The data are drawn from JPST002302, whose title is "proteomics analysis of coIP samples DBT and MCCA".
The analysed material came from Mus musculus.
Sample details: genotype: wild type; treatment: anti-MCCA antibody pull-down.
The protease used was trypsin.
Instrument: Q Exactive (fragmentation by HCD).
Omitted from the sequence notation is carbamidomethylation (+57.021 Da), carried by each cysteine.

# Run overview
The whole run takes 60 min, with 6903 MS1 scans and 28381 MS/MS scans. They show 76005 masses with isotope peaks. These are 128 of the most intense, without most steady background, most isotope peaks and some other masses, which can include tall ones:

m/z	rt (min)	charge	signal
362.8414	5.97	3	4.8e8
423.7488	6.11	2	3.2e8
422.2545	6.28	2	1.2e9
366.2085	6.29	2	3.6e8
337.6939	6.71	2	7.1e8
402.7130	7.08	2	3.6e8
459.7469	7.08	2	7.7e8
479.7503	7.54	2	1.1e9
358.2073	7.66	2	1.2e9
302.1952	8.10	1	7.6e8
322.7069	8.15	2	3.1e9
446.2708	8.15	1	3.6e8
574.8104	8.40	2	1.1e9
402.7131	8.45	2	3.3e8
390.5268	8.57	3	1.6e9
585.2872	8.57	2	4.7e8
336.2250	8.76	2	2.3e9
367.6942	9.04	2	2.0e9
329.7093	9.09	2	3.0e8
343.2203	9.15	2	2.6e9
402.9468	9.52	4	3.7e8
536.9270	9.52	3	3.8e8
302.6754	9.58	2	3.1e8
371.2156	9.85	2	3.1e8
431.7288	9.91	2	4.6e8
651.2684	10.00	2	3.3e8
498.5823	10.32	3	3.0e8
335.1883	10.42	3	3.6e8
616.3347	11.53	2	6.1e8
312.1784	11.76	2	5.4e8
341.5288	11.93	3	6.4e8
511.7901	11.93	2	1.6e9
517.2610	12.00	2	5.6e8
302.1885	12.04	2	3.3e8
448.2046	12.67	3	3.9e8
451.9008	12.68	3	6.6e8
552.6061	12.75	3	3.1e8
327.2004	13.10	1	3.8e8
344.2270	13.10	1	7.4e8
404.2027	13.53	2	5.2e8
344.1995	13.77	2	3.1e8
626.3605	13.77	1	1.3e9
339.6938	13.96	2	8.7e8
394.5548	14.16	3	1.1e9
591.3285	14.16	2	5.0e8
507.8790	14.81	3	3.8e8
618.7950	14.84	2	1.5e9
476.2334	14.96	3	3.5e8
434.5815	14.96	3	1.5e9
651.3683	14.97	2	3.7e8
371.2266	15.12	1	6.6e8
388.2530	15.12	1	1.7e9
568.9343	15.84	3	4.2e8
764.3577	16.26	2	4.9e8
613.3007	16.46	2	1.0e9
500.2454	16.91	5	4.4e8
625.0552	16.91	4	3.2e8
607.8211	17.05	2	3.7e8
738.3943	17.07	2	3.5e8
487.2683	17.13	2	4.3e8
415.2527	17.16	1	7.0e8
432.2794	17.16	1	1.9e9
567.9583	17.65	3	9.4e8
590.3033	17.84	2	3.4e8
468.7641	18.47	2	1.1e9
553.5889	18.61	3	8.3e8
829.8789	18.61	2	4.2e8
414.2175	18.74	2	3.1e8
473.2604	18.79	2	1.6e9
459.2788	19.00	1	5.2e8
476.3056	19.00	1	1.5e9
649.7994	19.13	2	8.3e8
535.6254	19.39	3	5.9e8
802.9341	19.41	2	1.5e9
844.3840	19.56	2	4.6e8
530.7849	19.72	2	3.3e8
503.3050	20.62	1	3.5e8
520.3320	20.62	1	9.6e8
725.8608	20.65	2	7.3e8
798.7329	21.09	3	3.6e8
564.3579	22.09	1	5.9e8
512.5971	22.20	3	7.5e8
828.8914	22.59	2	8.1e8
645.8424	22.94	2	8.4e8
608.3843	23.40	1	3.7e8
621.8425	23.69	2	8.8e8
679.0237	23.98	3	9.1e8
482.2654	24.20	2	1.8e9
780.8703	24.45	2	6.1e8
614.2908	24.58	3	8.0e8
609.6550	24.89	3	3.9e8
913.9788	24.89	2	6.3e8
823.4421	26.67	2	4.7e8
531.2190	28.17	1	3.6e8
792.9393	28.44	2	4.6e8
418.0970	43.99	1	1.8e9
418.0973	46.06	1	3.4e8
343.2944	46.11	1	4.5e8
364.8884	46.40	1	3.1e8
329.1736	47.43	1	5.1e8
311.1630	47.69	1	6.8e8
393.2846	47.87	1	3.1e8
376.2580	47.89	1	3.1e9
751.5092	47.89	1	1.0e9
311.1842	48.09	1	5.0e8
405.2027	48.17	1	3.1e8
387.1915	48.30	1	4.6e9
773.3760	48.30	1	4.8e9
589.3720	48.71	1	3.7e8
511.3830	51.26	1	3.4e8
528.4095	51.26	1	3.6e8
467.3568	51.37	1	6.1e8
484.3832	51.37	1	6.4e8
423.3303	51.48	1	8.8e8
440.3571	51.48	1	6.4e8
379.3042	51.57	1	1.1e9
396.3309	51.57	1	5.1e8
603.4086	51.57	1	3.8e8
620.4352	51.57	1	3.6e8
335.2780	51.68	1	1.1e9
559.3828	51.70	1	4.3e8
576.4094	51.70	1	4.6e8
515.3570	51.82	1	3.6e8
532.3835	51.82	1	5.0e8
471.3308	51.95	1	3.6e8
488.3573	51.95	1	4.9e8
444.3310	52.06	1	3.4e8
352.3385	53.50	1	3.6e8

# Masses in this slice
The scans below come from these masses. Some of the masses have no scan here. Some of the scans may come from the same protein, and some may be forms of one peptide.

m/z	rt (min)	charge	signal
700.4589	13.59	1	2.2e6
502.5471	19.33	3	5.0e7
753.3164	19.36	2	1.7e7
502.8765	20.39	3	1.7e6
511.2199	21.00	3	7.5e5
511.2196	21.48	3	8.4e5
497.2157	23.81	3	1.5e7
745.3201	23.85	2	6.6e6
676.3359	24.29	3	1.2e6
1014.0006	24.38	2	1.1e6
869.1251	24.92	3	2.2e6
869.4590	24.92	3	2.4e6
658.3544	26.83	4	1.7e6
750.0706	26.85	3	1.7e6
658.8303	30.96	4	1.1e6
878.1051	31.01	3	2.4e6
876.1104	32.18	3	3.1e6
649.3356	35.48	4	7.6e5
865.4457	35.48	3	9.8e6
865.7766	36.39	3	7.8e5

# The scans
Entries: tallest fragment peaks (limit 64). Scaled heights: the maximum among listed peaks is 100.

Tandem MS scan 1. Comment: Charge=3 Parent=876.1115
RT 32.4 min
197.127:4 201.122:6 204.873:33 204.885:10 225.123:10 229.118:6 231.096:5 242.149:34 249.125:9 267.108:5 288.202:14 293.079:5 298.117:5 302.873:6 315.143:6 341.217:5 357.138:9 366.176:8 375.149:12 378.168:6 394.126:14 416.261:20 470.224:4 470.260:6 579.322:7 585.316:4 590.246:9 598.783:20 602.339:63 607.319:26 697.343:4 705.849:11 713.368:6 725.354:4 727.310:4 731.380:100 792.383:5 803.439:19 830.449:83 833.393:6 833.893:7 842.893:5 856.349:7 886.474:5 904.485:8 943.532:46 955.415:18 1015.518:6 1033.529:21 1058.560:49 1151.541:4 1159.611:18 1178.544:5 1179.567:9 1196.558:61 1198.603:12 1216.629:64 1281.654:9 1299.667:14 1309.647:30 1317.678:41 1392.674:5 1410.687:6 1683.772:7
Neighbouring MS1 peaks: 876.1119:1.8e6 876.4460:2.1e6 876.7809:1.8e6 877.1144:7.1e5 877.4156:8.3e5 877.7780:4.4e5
What it could be: {"LQVEHPVTEM[+31.9898]ITGTDLVEWQLR": "probable, 90%"}
Fragment matches: {"731.380": "y5", "830.449": "y6", "1216.629": "y10", "602.339": "y4", "1196.558": "b10", "1058.560": "y8", "943.532": "y7", "1317.678": "y11", "242.149": "b2", "1309.647": "b11", "607.319": "b5", "1033.529": "b9", "416.261": "y3", "598.783": "b10(2+)", "803.439": "b7", "1159.611": "y9", "394.126": "int(TEM[+31.9898])", "1299.667": "y11-H2O", "288.202": "y2", "375.149": "int(TGTD)", "705.849": "b12(2+)", "225.123": "b2-NH3", "1281.654": "a11", "590.246": "int(PVTEM[+31.9898])", "904.485": "b8", "366.176": "int(VEH)", "579.322": "a5", "833.893": "b15-H2O(2+)+i", "1683.772": "b15", "470.260": "b4", "713.368": "y5-H2O", "1015.518": "b9-H2O", "229.118": "int(VE)", "201.122": "int(VT)", "315.143": "int(WQ)", "833.393": "b15-H2O(2+)", "1410.687": "b12", "378.168": "int(M[+31.9898]IT)", "341.217": "b3", "231.096": "int(TE)", "1392.674": "b12-H2O", "1178.544": "b10-H2O", "293.079": "int(EM[+31.9898])", "267.108": "int(EH)", "886.474": "b8-H2O", "585.316": "y4-NH3", "197.127": "int(PV)", "725.354": "b13-H2O(2+)"}

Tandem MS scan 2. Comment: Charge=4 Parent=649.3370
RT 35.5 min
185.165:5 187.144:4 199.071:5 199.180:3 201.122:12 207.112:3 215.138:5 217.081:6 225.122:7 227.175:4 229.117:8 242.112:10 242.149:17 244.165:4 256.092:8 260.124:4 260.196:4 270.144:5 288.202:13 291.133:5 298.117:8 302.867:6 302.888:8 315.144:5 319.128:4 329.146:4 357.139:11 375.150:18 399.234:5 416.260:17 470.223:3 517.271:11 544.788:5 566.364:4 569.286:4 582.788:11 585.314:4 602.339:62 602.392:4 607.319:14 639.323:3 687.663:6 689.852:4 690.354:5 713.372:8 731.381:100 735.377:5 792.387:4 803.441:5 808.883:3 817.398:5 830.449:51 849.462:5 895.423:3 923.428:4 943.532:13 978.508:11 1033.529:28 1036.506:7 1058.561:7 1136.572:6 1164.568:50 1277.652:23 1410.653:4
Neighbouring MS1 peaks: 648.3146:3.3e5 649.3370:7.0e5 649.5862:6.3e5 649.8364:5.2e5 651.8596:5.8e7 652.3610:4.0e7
Compared with scan 1, the neutral mass is about 31.99 Da lighter. Recurring here: scan 1's b9, y2, y3, y4, y5, y6, y7 and y8. Shifted by that mass, divided by the ion's charge: that scan's b10 to 1164.568, b10(2+) to 582.788, b11 to 1277.652, b12(2+) to 689.852.
What it could be: {"LQVEHPVTEMITGTDLVEWQLR": "secure, 99%"}
Fragment matches: {"731.381": "y5", "602.339": "y4", "830.449": "y6", "1164.568": "b10", "1033.529": "b9", "1277.652": "b11", "375.150": "int(TGTD)", "416.260": "y3", "242.149": "b2", "607.319": "b5", "288.202": "y2", "943.532": "y7", "201.122": "int(VT)", "582.788": "b10(2+)", "517.271": "b9(2+)", "242.112": "int(TGT-H2O)", "229.117": "int(VE)", "713.372": "y5-H2O", "1058.561": "y8", "225.122": "b2-NH3", "1136.572": "a10", "217.081": "int(TD)", "215.138": "int(IT)", "690.354": "b12(2+)+i", "803.441": "b7", "315.144": "int(WQ)", "817.398": "b15-H2O(2+)", "399.234": "y3-NH3", "199.071": "int(TD-H2O)", "187.144": "int(IT-CO)", "689.852": "b12(2+)", "260.124": "int(TGT)", "585.314": "y4-NH3"}

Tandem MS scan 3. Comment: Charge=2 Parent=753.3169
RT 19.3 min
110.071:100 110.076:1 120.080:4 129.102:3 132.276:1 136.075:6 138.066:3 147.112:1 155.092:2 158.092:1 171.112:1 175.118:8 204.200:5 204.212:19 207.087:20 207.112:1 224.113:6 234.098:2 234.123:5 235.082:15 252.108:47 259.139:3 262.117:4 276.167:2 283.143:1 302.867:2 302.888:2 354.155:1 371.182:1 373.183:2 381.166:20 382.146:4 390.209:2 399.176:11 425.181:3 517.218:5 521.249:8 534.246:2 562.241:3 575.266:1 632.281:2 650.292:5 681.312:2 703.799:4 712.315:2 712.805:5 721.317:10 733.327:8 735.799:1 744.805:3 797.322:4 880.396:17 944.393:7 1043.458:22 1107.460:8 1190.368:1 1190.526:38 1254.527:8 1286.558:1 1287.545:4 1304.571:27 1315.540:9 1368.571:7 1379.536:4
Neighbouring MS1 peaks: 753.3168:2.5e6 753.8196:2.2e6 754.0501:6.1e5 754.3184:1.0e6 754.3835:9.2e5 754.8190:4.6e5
What it could be: {"HNFYFM[+15.9949]EMNTR": "secure, 99%"}
Fragment matches: {"110.071": "immonium H", "252.108": "b2", "1190.526": "y9-CH4SO", "1304.571": "y10-CH4SO", "1043.458": "y8-CH4SO", "381.166": "b3-H2O", "880.396": "y7-CH4SO", "235.082": "b2-NH3", "399.176": "b3", "721.317": "precursor-CH4SO(2+)", "175.118": "y1", "733.327": "y6-CH4SO", "1107.460": "y8", "521.249": "y4", "1254.527": "y9", "1368.571": "y10", "944.393": "y7", "224.113": "a2", "136.075": "immonium Y", "234.123": "int(NF-CO)", "650.292": "y5", "797.322": "y6", "120.080": "immonium F", "382.146": "b3-NH3", "262.117": "int(NF)", "425.181": "int(NFY)", "562.241": "b4", "259.139": "y2-NH3", "744.805": "precursor-NH3(2+)", "390.209": "y3", "534.246": "a4", "234.098": "b2-H2O", "632.281": "y5-H2O", "276.167": "y2", "373.183": "y3-NH3", "158.092": "y1-NH3", "371.182": "a3"}

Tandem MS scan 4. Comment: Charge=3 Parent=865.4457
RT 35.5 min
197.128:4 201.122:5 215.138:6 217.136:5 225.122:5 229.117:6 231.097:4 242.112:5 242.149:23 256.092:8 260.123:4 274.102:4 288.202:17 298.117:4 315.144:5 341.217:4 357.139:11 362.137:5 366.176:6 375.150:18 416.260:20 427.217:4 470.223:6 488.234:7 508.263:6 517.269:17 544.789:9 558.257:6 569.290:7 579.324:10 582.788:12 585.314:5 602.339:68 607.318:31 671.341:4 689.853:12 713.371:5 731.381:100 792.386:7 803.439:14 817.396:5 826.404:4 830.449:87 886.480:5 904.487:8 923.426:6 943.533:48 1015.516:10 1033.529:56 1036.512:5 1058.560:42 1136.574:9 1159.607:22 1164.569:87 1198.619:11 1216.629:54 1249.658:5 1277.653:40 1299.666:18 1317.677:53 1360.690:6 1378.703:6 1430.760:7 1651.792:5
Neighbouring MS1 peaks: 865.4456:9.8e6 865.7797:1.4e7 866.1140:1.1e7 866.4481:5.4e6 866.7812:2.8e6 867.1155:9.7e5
Same neutral mass as scan 2, in a different charge state and at about the same time. Recurring here: that scan's b12(2+), y2, y3, y4, y5, y6, y7 and y8.
What it could be: {"LQVEHPVTEMITGTDLVEWQLR": "secure, 99%"}
Fragment matches: {"731.381": "y5", "830.449": "y6", "1164.569": "b10", "602.339": "y4", "1033.529": "b9", "1216.629": "y10", "1317.677": "y11", "943.533": "y7", "1058.560": "y8", "1277.653": "b11", "607.318": "b5", "242.149": "b2", "1159.607": "y9", "416.260": "y3", "375.150": "int(TGTD)", "1299.666": "y11-H2O", "517.269": "b9(2+)", "288.202": "y2", "803.439": "b7", "582.788": "b10(2+)", "689.853": "b12(2+)", "1198.619": "y10-H2O", "1015.516": "b9-H2O", "579.324": "a5", "1136.574": "a10", "256.092": "int(GTD-H2O)", "904.487": "b8", "1430.760": "y12", "558.257": "int(PVTEM)", "508.263": "b9-H2O(2+)", "229.117": "int(VE)", "1378.703": "b12", "1360.690": "b12-H2O", "215.138": "int(IT)", "366.176": "int(VEH)", "713.371": "y5-H2O", "1249.658": "a11", "225.122": "b2-NH3", "1651.792": "b15", "315.144": "int(WQ)", "886.480": "b8-H2O", "362.137": "int(TEM)", "817.396": "b15-H2O(2+)", "242.112": "int(TGT-H2O)", "201.122": "int(VT)", "585.314": "y4-NH3", "260.123": "int(TGT)", "274.102": "int(GTD)", "231.097": "int(TE)", "197.128": "int(PV)", "427.217": "int(PVTE)", "341.217": "b3", "826.404": "b15(2+)", "671.341": "int(PVTEMI)"}

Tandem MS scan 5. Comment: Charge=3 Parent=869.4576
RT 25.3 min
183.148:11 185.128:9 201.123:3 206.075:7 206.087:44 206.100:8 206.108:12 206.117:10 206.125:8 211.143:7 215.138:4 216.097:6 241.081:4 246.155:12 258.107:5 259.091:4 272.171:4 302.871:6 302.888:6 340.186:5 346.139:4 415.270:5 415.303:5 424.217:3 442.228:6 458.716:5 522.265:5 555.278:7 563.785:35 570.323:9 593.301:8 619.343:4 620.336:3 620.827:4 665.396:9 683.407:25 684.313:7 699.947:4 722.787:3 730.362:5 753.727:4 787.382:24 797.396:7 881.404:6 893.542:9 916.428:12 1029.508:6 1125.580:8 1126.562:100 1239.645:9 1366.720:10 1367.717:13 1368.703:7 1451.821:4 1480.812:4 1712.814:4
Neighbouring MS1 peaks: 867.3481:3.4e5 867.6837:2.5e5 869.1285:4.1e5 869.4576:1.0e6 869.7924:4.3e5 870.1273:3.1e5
What it could be: {"IAAGEKIPLSQEEIPLQ[+0.9840]GHAFEAR via the M+1 peak": "probable, 90%"}
Fragment matches: {"1126.562": "y10", "563.785": "y10(2+)", "683.407": "b7", "787.382": "y7", "1367.717": "b13+i", "246.155": "y2", "916.428": "y8", "183.148": "int(IP-CO)", "1366.720": "b13", "893.542": "b9", "570.323": "b6", "185.128": "b2", "665.396": "b7-H2O", "1239.645": "y11", "593.301": "y5", "555.278": "int(PLSQE)", "211.143": "int(IP)", "442.228": "b5", "216.097": "int(SQ)", "1029.508": "y9", "340.186": "int(EIP)", "730.362": "y6", "522.265": "y4", "258.107": "int(QE)", "458.716": "y8(2+)", "259.091": "int(EE)", "619.343": "b12(2+)", "1712.814": "y15", "241.081": "int(EE-H2O)", "201.123": "int(LS)", "424.217": "b5-H2O"}

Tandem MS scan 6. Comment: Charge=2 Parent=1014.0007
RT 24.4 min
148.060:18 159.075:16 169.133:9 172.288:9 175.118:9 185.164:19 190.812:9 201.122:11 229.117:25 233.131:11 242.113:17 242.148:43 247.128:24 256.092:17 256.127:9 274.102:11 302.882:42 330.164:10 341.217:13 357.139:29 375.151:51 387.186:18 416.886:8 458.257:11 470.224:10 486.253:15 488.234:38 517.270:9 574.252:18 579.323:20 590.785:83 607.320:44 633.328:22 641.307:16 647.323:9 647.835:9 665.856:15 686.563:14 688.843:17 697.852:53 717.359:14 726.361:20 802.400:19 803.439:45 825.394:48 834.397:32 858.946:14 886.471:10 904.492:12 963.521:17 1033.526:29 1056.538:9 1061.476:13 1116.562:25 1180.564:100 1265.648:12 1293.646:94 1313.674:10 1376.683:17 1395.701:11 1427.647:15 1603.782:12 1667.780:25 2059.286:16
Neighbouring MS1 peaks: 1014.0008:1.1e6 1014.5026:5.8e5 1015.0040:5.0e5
Compared with scan 4, the neutral mass is about 567.33 Da lighter. Recurring here: that scan's b2, b3, b5, b7, b8, b9 and b9(2+).
What it could be: {"LQVEHPVTEM[+15.9949]ITGTDLVE": "secure, 99%"}
Fragment matches: {"1180.564": "b10", "1293.646": "b11", "590.785": "b10(2+)", "697.852": "b12(2+)", "375.151": "int(TGTD)", "825.394": "b15-H2O(2+)", "803.439": "b7", "607.320": "b5", "242.148": "b2", "834.397": "b15(2+)", "1033.526": "b9", "1116.562": "b10-CH4SO", "229.117": "y2-H2O", "1667.780": "b15", "247.128": "y2", "579.323": "a5", "726.361": "b13(2+)", "148.060": "y1", "387.186": "int(GTDL)", "574.252": "int(PVTEM[+15.9949])", "256.092": "int(GTD-H2O)", "1376.683": "b12-H2O", "688.843": "b12-H2O(2+)", "159.075": "int(TG)", "717.359": "b13-H2O(2+)", "341.217": "b3", "904.492": "b8", "1265.648": "a11", "1603.782": "b15-CH4SO", "274.102": "int(GTD)", "201.122": "int(VT)", "330.164": "int(VTE)", "886.471": "b8-H2O", "647.323": "b11(2+)", "517.270": "b9(2+)"}

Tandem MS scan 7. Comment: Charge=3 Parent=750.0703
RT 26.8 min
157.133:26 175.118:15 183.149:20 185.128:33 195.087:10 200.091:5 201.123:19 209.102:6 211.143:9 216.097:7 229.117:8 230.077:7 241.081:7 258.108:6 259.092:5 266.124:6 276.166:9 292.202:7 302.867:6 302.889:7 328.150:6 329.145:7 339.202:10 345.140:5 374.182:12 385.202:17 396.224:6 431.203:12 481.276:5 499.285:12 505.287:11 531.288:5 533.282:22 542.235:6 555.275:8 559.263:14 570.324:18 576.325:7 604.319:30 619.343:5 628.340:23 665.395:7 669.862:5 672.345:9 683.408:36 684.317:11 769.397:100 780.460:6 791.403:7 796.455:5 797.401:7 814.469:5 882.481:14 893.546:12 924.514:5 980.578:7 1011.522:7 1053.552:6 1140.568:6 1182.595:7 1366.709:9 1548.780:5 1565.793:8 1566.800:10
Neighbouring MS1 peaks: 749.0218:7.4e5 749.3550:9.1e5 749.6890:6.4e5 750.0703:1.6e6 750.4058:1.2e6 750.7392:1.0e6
What it could be: {"IAAGEKIPLSQEEIPLQGHAF": "secure, 99%"}
Fragment matches: {"769.397": "y7", "683.408": "b7", "185.128": "b2", "604.319": "int(PLQGHA)", "157.133": "a2", "533.282": "int(PLQGH)", "183.149": "int(IP-CO)", "201.123": "int(LS)", "570.324": "b6", "385.202": "y7(2+)", "882.481": "y8", "559.263": "y5", "893.546": "b9", "374.182": "y3", "431.203": "y4", "684.317": "int(PLSQEE)", "339.202": "int(PLQ)", "1566.800": "y14+i", "195.087": "int(GH)", "1366.709": "b13", "672.345": "y6", "211.143": "int(IP)", "1565.793": "y14", "555.275": "int(PLSQE)", "329.145": "int(AAGE)", "216.097": "int(SQ)", "1011.522": "y9", "241.081": "int(EE-H2O)", "665.395": "b7-H2O", "980.578": "b10", "542.235": "y5-NH3", "266.124": "int(GHA)", "209.102": "int(HA)", "258.108": "int(QE)", "780.460": "b8", "396.224": "int(PLQG)", "1140.568": "y10", "259.092": "int(EE)", "619.343": "b12(2+)", "1548.780": "y14-NH3", "345.140": "int(SQE)"}

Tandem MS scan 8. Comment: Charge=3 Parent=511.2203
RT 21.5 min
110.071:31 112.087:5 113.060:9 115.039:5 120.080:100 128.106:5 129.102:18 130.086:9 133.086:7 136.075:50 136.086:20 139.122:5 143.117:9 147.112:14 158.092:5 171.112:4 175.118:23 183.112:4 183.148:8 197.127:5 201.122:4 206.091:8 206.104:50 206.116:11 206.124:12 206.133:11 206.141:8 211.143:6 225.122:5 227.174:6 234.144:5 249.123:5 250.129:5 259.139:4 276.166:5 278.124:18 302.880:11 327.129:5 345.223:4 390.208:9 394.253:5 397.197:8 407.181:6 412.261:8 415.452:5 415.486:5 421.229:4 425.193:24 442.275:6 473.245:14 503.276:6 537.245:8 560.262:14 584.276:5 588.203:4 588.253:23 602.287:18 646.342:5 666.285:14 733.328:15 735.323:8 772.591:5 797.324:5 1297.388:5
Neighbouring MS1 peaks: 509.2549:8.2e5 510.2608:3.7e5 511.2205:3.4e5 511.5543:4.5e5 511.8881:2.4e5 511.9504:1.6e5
Compared with scan 3, the neutral mass is about 26.02 Da heavier. The peaks in common include scan 3's y1, y2, y3 and y6. Shifted by that mass: scan 3's b2 to 278.124, b3 to 425.193, b4 to 588.253.
What it could be: {"[+26.0157]-HNFYFMEM[+15.9949]NTR": "probable, 85%", "other": "outside chance, 15%"}
Fragment matches: {"120.080": "immonium F", "136.075": "immonium Y", "110.071": "immonium H", "425.193": "b3", "175.118": "y1", "588.253": "b4", "136.086": "a1", "278.124": "b2", "602.287": "y5-CH4SO", "733.328": "y6-CH4SO", "666.285": "y5", "473.245": "y4-CH4SO", "560.262": "a4", "390.208": "y3", "537.245": "y4", "397.197": "a3", "735.323": "b5", "407.181": "b3-H2O", "797.324": "y6", "276.166": "y2", "112.087": "immonium R-NH3", "250.129": "a2", "158.092": "y1-NH3", "259.139": "y2-NH3"}

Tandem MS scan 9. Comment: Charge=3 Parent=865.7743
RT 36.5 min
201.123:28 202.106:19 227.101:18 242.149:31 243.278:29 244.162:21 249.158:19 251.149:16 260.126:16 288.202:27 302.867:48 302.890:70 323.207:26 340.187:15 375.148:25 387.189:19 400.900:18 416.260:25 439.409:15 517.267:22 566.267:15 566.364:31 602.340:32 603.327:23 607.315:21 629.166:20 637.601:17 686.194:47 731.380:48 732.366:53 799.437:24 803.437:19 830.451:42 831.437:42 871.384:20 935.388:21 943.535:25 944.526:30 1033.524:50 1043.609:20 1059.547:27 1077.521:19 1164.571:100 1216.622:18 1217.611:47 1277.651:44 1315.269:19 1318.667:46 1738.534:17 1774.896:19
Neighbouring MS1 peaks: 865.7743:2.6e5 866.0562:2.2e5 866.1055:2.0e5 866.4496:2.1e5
What it could be: {"LQVEHPVTEMITGTDLVEWQ[+0.9840]LR": "outside chance, 25%", "other": "favoured, 75%"}
Fragment matches: {"1164.571": "b10", "732.366": "y5", "1033.524": "b9", "1217.611": "y10", "1318.667": "y11", "1277.651": "b11", "831.437": "y6", "242.149": "b2", "944.526": "y7", "201.123": "int(VT)", "288.202": "y2", "1059.547": "y8", "323.207": "b3-H2O", "375.148": "int(TGTD)", "603.327": "y4", "517.267": "b9(2+)", "607.315": "b5", "387.189": "int(GTDL)", "803.437": "b7", "260.126": "int(TGT)"}

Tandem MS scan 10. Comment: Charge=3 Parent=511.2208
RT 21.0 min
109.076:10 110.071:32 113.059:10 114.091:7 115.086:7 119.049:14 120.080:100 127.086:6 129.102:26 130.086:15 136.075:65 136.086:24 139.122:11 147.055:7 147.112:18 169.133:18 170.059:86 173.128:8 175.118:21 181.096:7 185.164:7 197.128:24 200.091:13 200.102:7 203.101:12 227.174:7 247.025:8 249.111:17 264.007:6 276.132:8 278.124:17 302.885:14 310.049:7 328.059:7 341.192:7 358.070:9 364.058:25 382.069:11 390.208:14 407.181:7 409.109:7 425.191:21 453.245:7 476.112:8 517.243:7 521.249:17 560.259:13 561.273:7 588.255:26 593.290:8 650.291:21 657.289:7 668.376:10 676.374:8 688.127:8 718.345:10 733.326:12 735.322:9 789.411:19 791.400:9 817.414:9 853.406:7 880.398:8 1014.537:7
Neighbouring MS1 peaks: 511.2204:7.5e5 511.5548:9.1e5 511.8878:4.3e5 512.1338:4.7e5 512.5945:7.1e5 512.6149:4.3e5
The same precursor as scan 8 and at about the same time. A modification may sit on another residue here, which would move the fragments between the two sites. Shared peaks include scan 8's b2, b3, b4, b5, y1 and y3.
What it could be: {"[+26.0157]-HNFYFM[+15.9949]EMNTR": "probable, 85%", "other": "outside chance, 15%"}
Fragment matches: {"120.080": "immonium F", "136.075": "immonium Y", "110.071": "immonium H", "588.255": "b4", "136.086": "a1", "175.118": "y1", "425.191": "b3", "650.291": "y5", "521.249": "y4", "278.124": "b2", "390.208": "y3", "560.259": "a4", "733.326": "y6-CH4SO", "735.322": "b5", "880.398": "y7-CH4SO", "407.181": "b3-H2O"}

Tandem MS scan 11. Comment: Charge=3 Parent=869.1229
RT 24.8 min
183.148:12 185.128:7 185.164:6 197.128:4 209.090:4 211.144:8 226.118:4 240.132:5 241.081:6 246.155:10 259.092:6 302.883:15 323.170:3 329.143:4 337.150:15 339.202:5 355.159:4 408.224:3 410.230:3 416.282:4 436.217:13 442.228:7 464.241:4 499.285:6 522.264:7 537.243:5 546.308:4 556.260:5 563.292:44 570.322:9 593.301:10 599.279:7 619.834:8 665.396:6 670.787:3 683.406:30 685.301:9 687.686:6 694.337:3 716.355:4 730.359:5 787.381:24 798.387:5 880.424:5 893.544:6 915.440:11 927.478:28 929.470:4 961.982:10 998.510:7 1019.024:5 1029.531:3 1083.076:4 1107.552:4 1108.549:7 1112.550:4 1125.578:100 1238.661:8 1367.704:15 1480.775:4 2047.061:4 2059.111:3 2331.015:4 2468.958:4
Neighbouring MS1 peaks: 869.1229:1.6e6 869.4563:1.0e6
Compared with scan 7, the neutral mass is about 357.16 Da heavier. The peaks in common include scan 7's b2, b6, b7 and b9.
What it could be: {"IAAGEKIPLSQ[+0.9840]EEIPLQGHAFEAR": "probable, 90%"}
Fragment matches: {"1125.578": "y10", "563.292": "y10(2+)", "683.406": "b7", "787.381": "y7", "1367.704": "b13", "183.148": "int(IP-CO)", "915.440": "y8", "246.155": "y2", "593.301": "y5", "961.982": "y17(2+)", "570.322": "b6", "685.301": "int(PLSQ[+0.9840]EE)", "1238.661": "b12", "619.834": "b12(2+)", "211.144": "int(IP)", "185.128": "b2", "998.510": "b19-NH3(2+)", "522.264": "y4", "442.228": "b5", "1108.549": "y10-NH3", "665.396": "b7-H2O", "259.092": "int(Q[+0.9840]E)", "893.544": "b9", "241.081": "int(Q[+0.9840]E-H2O)", "730.359": "y6", "556.260": "int(PLSQ[+0.9840]E)", "339.202": "int(PLQ)", "1480.775": "b14", "329.143": "int(AAGE)", "546.308": "b11-H2O(2+)"}

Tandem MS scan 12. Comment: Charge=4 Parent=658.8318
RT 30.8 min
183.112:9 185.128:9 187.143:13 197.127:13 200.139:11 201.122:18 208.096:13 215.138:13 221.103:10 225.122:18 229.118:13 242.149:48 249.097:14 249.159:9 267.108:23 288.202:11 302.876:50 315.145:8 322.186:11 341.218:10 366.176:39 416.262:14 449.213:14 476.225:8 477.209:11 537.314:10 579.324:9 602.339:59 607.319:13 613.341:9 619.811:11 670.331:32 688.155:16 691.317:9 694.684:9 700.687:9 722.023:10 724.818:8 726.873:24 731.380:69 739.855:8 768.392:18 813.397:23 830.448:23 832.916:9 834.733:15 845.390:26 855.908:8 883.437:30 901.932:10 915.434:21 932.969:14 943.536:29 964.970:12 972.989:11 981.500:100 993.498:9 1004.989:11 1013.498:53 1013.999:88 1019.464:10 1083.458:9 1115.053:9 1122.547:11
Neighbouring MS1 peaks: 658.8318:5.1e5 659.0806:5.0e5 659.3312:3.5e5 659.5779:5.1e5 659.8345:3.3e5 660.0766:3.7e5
Against scan 2, the neutral mass is about 37.98 Da heavier. Recurring here: scan 2's b2, b5, y2, y3, y4, y5, y6 and y7.
What it could be: {"LQVEHPVTEM[+15.9949]ITGTDLVEWQLR with a sodium ion in place of a proton (+21.982 Da) (unlocalised)": "probable, 90%"}
Fragment matches: {"981.500": "y17-CH4SO(2+)", "1013.999": "y17(2+)+i", "731.380": "y5", "602.339": "y4", "1013.498": "y17(2+)", "242.149": "b2", "366.176": "int(VEH)", "670.331": "y11(2+)", "883.437": "y15-CH4SO(2+)", "943.536": "y7", "845.390": "b15(2+)", "726.873": "y12(2+)", "830.448": "y6", "915.434": "y15(2+)", "225.122": "b2-NH3", "932.969": "y16-CH4SO(2+)", "416.262": "y3", "607.319": "b5", "964.970": "y16(2+)", "1004.989": "y17-NH3(2+)", "619.811": "y10(2+)", "288.202": "y2", "341.218": "b3", "901.932": "b16(2+)", "579.324": "a5", "855.908": "y14-H2O(2+)"}

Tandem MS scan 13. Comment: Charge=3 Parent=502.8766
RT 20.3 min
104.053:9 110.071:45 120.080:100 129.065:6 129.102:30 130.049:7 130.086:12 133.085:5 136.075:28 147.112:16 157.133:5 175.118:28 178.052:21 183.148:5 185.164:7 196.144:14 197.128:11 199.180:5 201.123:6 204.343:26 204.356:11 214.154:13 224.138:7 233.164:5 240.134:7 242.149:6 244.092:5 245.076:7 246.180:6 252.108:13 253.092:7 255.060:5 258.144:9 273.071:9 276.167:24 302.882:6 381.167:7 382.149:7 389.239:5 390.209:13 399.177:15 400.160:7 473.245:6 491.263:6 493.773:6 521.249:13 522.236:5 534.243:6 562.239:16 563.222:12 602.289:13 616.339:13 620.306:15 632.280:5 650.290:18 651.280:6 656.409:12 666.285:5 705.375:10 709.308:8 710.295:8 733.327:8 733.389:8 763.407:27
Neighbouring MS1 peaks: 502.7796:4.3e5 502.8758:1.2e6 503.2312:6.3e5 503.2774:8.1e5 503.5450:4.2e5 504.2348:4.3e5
What it could be: {"HN[+0.9840]FYFM[+15.9949]EMNTR": "uncertain, 50%", "HNFYFM[+15.9949]EMNTR via the M+1 peak": "outside chance, 35%", "other": "outside chance, 15%"}
Fragment matches, assuming the first: {"120.080": "immonium F", "110.071": "immonium H", "175.118": "y1", "136.075": "immonium Y", "276.167": "y2", "650.290": "y5", "390.209": "y3", "521.249": "y4", "563.222": "b4", "104.053": "immonium M", "710.295": "b5", "733.327": "y6-CH4SO", "253.092": "b2", "400.160": "b3", "382.149": "b3-H2O", "632.280": "y5-H2O"}

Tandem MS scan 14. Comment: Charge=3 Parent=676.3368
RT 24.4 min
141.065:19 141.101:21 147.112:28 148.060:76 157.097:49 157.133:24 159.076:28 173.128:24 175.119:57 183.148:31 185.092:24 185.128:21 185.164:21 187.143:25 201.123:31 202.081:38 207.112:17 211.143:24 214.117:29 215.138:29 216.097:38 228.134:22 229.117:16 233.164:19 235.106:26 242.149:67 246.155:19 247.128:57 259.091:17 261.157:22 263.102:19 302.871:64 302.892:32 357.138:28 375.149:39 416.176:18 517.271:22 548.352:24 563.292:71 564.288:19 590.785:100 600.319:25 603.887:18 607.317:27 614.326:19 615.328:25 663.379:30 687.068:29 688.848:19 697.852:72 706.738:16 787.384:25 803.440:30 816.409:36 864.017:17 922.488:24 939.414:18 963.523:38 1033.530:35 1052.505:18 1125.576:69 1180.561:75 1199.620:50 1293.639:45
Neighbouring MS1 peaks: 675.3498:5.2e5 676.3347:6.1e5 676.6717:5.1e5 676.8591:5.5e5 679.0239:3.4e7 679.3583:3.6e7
Same neutral mass as scan 6, in a different charge state and at about the same time. Shared peaks include that scan's b9, b9(2+), b10, b10(2+), b11, b12(2+), y1 and y2.
What it could be: {"LQVEHPVTEM[+15.9949]ITGTDLVE": "secure, 99%"}
Fragment matches: {"590.785": "b10(2+)", "148.060": "y1", "1180.561": "b10", "697.852": "b12(2+)", "242.149": "b2", "247.128": "y2", "1293.639": "b11", "375.149": "int(TGTD)", "1033.530": "b9", "803.440": "b7", "607.317": "b5", "517.271": "b9(2+)", "688.848": "b12-H2O(2+)", "229.117": "y2-H2O"}

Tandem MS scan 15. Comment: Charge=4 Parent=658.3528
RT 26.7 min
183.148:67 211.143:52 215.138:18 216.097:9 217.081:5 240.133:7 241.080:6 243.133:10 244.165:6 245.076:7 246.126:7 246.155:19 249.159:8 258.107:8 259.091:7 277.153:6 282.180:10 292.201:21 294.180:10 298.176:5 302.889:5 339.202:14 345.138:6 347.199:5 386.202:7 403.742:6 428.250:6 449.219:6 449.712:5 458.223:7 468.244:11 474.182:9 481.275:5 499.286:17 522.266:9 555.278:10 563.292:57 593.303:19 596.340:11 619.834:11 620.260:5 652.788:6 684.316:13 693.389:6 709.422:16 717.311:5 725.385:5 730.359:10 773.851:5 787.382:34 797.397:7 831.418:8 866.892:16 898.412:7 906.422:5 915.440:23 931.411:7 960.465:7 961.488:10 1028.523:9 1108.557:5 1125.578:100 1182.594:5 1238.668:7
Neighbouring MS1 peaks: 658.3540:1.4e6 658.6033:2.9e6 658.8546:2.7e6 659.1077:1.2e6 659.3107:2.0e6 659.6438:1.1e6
Relative to scan 11, the neutral mass is about 25.04 Da heavier. The peaks in common include scan 11's y2, y4, y5, y6, y7, y8, y10 and y10(2+).
What it could be: {"[+26.0157]-IAAGEKIPLSQEEIPLQGHAFEAR": "probable, 90%"}
Fragment matches: {"1125.578": "y10", "183.148": "a2", "563.292": "y10(2+)", "211.143": "b2", "787.382": "y7", "915.440": "y8", "593.303": "y5", "246.155": "y2", "215.138": "int(EI-CO)", "709.422": "b7", "339.202": "b4", "684.316": "int(PLSQEE)", "619.834": "y11(2+)", "468.244": "b5", "596.340": "b6", "243.133": "int(EI)", "555.278": "int(PLSQE)", "282.180": "b3", "730.359": "y6", "961.488": "y17(2+)", "1028.523": "y9", "216.097": "int(SQ)", "474.182": "int(SQEE)", "522.266": "y4", "258.107": "int(QE)", "259.091": "int(EE)", "898.412": "y8-NH3", "386.202": "int(AGEK)", "1238.668": "y11", "458.223": "y8(2+)", "403.742": "b8(2+)", "241.080": "int(EE-H2O)", "428.250": "int(GEKI)", "345.138": "int(SQE)", "449.219": "y8-H2O(2+)", "1108.557": "y10-NH3", "298.176": "int(PLS)", "449.712": "y8-NH3(2+)"}

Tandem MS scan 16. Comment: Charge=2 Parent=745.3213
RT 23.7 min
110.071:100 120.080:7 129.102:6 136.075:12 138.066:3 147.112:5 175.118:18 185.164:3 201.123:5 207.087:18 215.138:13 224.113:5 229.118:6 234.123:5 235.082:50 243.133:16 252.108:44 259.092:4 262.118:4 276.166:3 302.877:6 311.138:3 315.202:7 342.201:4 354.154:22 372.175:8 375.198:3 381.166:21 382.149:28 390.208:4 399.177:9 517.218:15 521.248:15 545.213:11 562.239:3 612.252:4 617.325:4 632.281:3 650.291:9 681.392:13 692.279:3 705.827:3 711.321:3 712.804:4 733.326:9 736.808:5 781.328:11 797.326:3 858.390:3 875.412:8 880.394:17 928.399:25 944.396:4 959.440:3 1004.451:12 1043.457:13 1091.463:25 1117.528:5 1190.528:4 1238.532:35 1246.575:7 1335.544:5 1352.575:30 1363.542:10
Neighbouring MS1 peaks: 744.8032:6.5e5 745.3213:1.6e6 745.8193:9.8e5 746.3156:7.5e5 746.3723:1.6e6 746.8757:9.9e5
Relative to scan 3, the neutral mass is about 15.99 Da lighter. The peaks in common include scan 3's b2, b3, b4, y1, y2, y3, y4 and y5. Shifted by that mass: scan 3's y6 to 781.328, y7 to 928.399, y8 to 1091.463, y9 to 1238.532, y10 to 1352.575.
What it could be: {"HNFYFMEMNTR": "secure, 99%"}
Fragment matches: {"110.071": "immonium H", "235.082": "b2-NH3", "252.108": "b2", "1238.532": "y9", "1352.575": "y10", "382.149": "b3-NH3", "1091.463": "y8", "928.399": "y7", "381.166": "b3-H2O", "175.118": "y1", "521.248": "y4", "136.075": "immonium Y", "545.213": "b4-NH3", "781.328": "y6", "650.291": "y5", "399.177": "b3", "120.080": "immonium F", "234.123": "int(NF-CO)", "224.113": "a2", "1335.544": "y10-NH3", "736.808": "precursor-NH3(2+)", "390.208": "y3", "262.118": "int(NF)", "276.166": "y2", "311.138": "int(FY)", "632.281": "y5-H2O", "562.239": "b4", "692.279": "b5-NH3"}
Further peaks fit a co-eluting peptide: IEELEEEIEAER, 2+, precursor 744.86. Ions: b2 243.133, b3 372.175, y3 375.198, y5 617.325, y7 875.412, y8 1004.451, y9 1117.528, y10 1246.575

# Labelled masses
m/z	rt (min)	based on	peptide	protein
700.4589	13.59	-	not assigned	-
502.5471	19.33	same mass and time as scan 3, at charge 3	HNFYFM[+15.9949]EMNTR	Mccc1
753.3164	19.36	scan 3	HNFYFM[+15.9949]EMNTR	Mccc1
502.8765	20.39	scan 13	HN[+0.9840]FYFM[+15.9949]EMNTR (modification uncertain)	Mccc1
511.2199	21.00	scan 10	[+26.0157]-HNFYFM[+15.9949]EMNTR	Mccc1
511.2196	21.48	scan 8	[+26.0157]-HNFYFMEM[+15.9949]NTR	Mccc1
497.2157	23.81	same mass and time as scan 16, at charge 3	HNFYFMEMNTR	Mccc1
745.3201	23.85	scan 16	HNFYFMEMNTR	Mccc1
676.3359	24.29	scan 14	LQVEHPVTEM[+15.9949]ITGTDLVE	Mccc1
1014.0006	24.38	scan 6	LQVEHPVTEM[+15.9949]ITGTDLVE	Mccc1
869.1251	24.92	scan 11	IAAGEKIPLSQ[+0.9840]EEIPLQGHAFEAR	Mccc1
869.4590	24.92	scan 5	IAAGEKIPLSQEEIPLQ[+0.9840]GHAFEAR via the M+1 peak	Mccc1
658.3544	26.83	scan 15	[+26.0157]-IAAGEKIPLSQEEIPLQGHAFEAR	Mccc1
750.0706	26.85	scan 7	IAAGEKIPLSQEEIPLQGHAF	Mccc1
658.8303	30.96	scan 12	LQVEHPVTEM[+15.9949]ITGTDLVEWQLR + a sodium ion in place of a proton (+21.982 Da) (site open)	Mccc1
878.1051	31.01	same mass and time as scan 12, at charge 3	LQVEHPVTEM[+15.9949]ITGTDLVEWQLR with a sodium ion in place of a proton (+21.982 Da) (unlocalised)	Mccc1
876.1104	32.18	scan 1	LQVEHPVTEM[+31.9898]ITGTDLVEWQLR	Mccc1
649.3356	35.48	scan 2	LQVEHPVTEMITGTDLVEWQLR	Mccc1
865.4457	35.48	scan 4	LQVEHPVTEMITGTDLVEWQLR	Mccc1
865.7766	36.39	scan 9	LQVEHPVTEMITGTDLVEWQ[+0.9840]LR (only a guess)	Mccc1, if the peptide is right

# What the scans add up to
- Scans 1, 2, 3, 4, 5, 6, 7, 8, 10, 11, 12, 13, 14, 15 and 16: 5 peptides of Methylcrotonoyl-CoA carboxylase subunit alpha, mitochondrial (Mccc1, Q99MR8). These scans cover residues 325-381 of its 717 residues. Scan 9 may belong here too.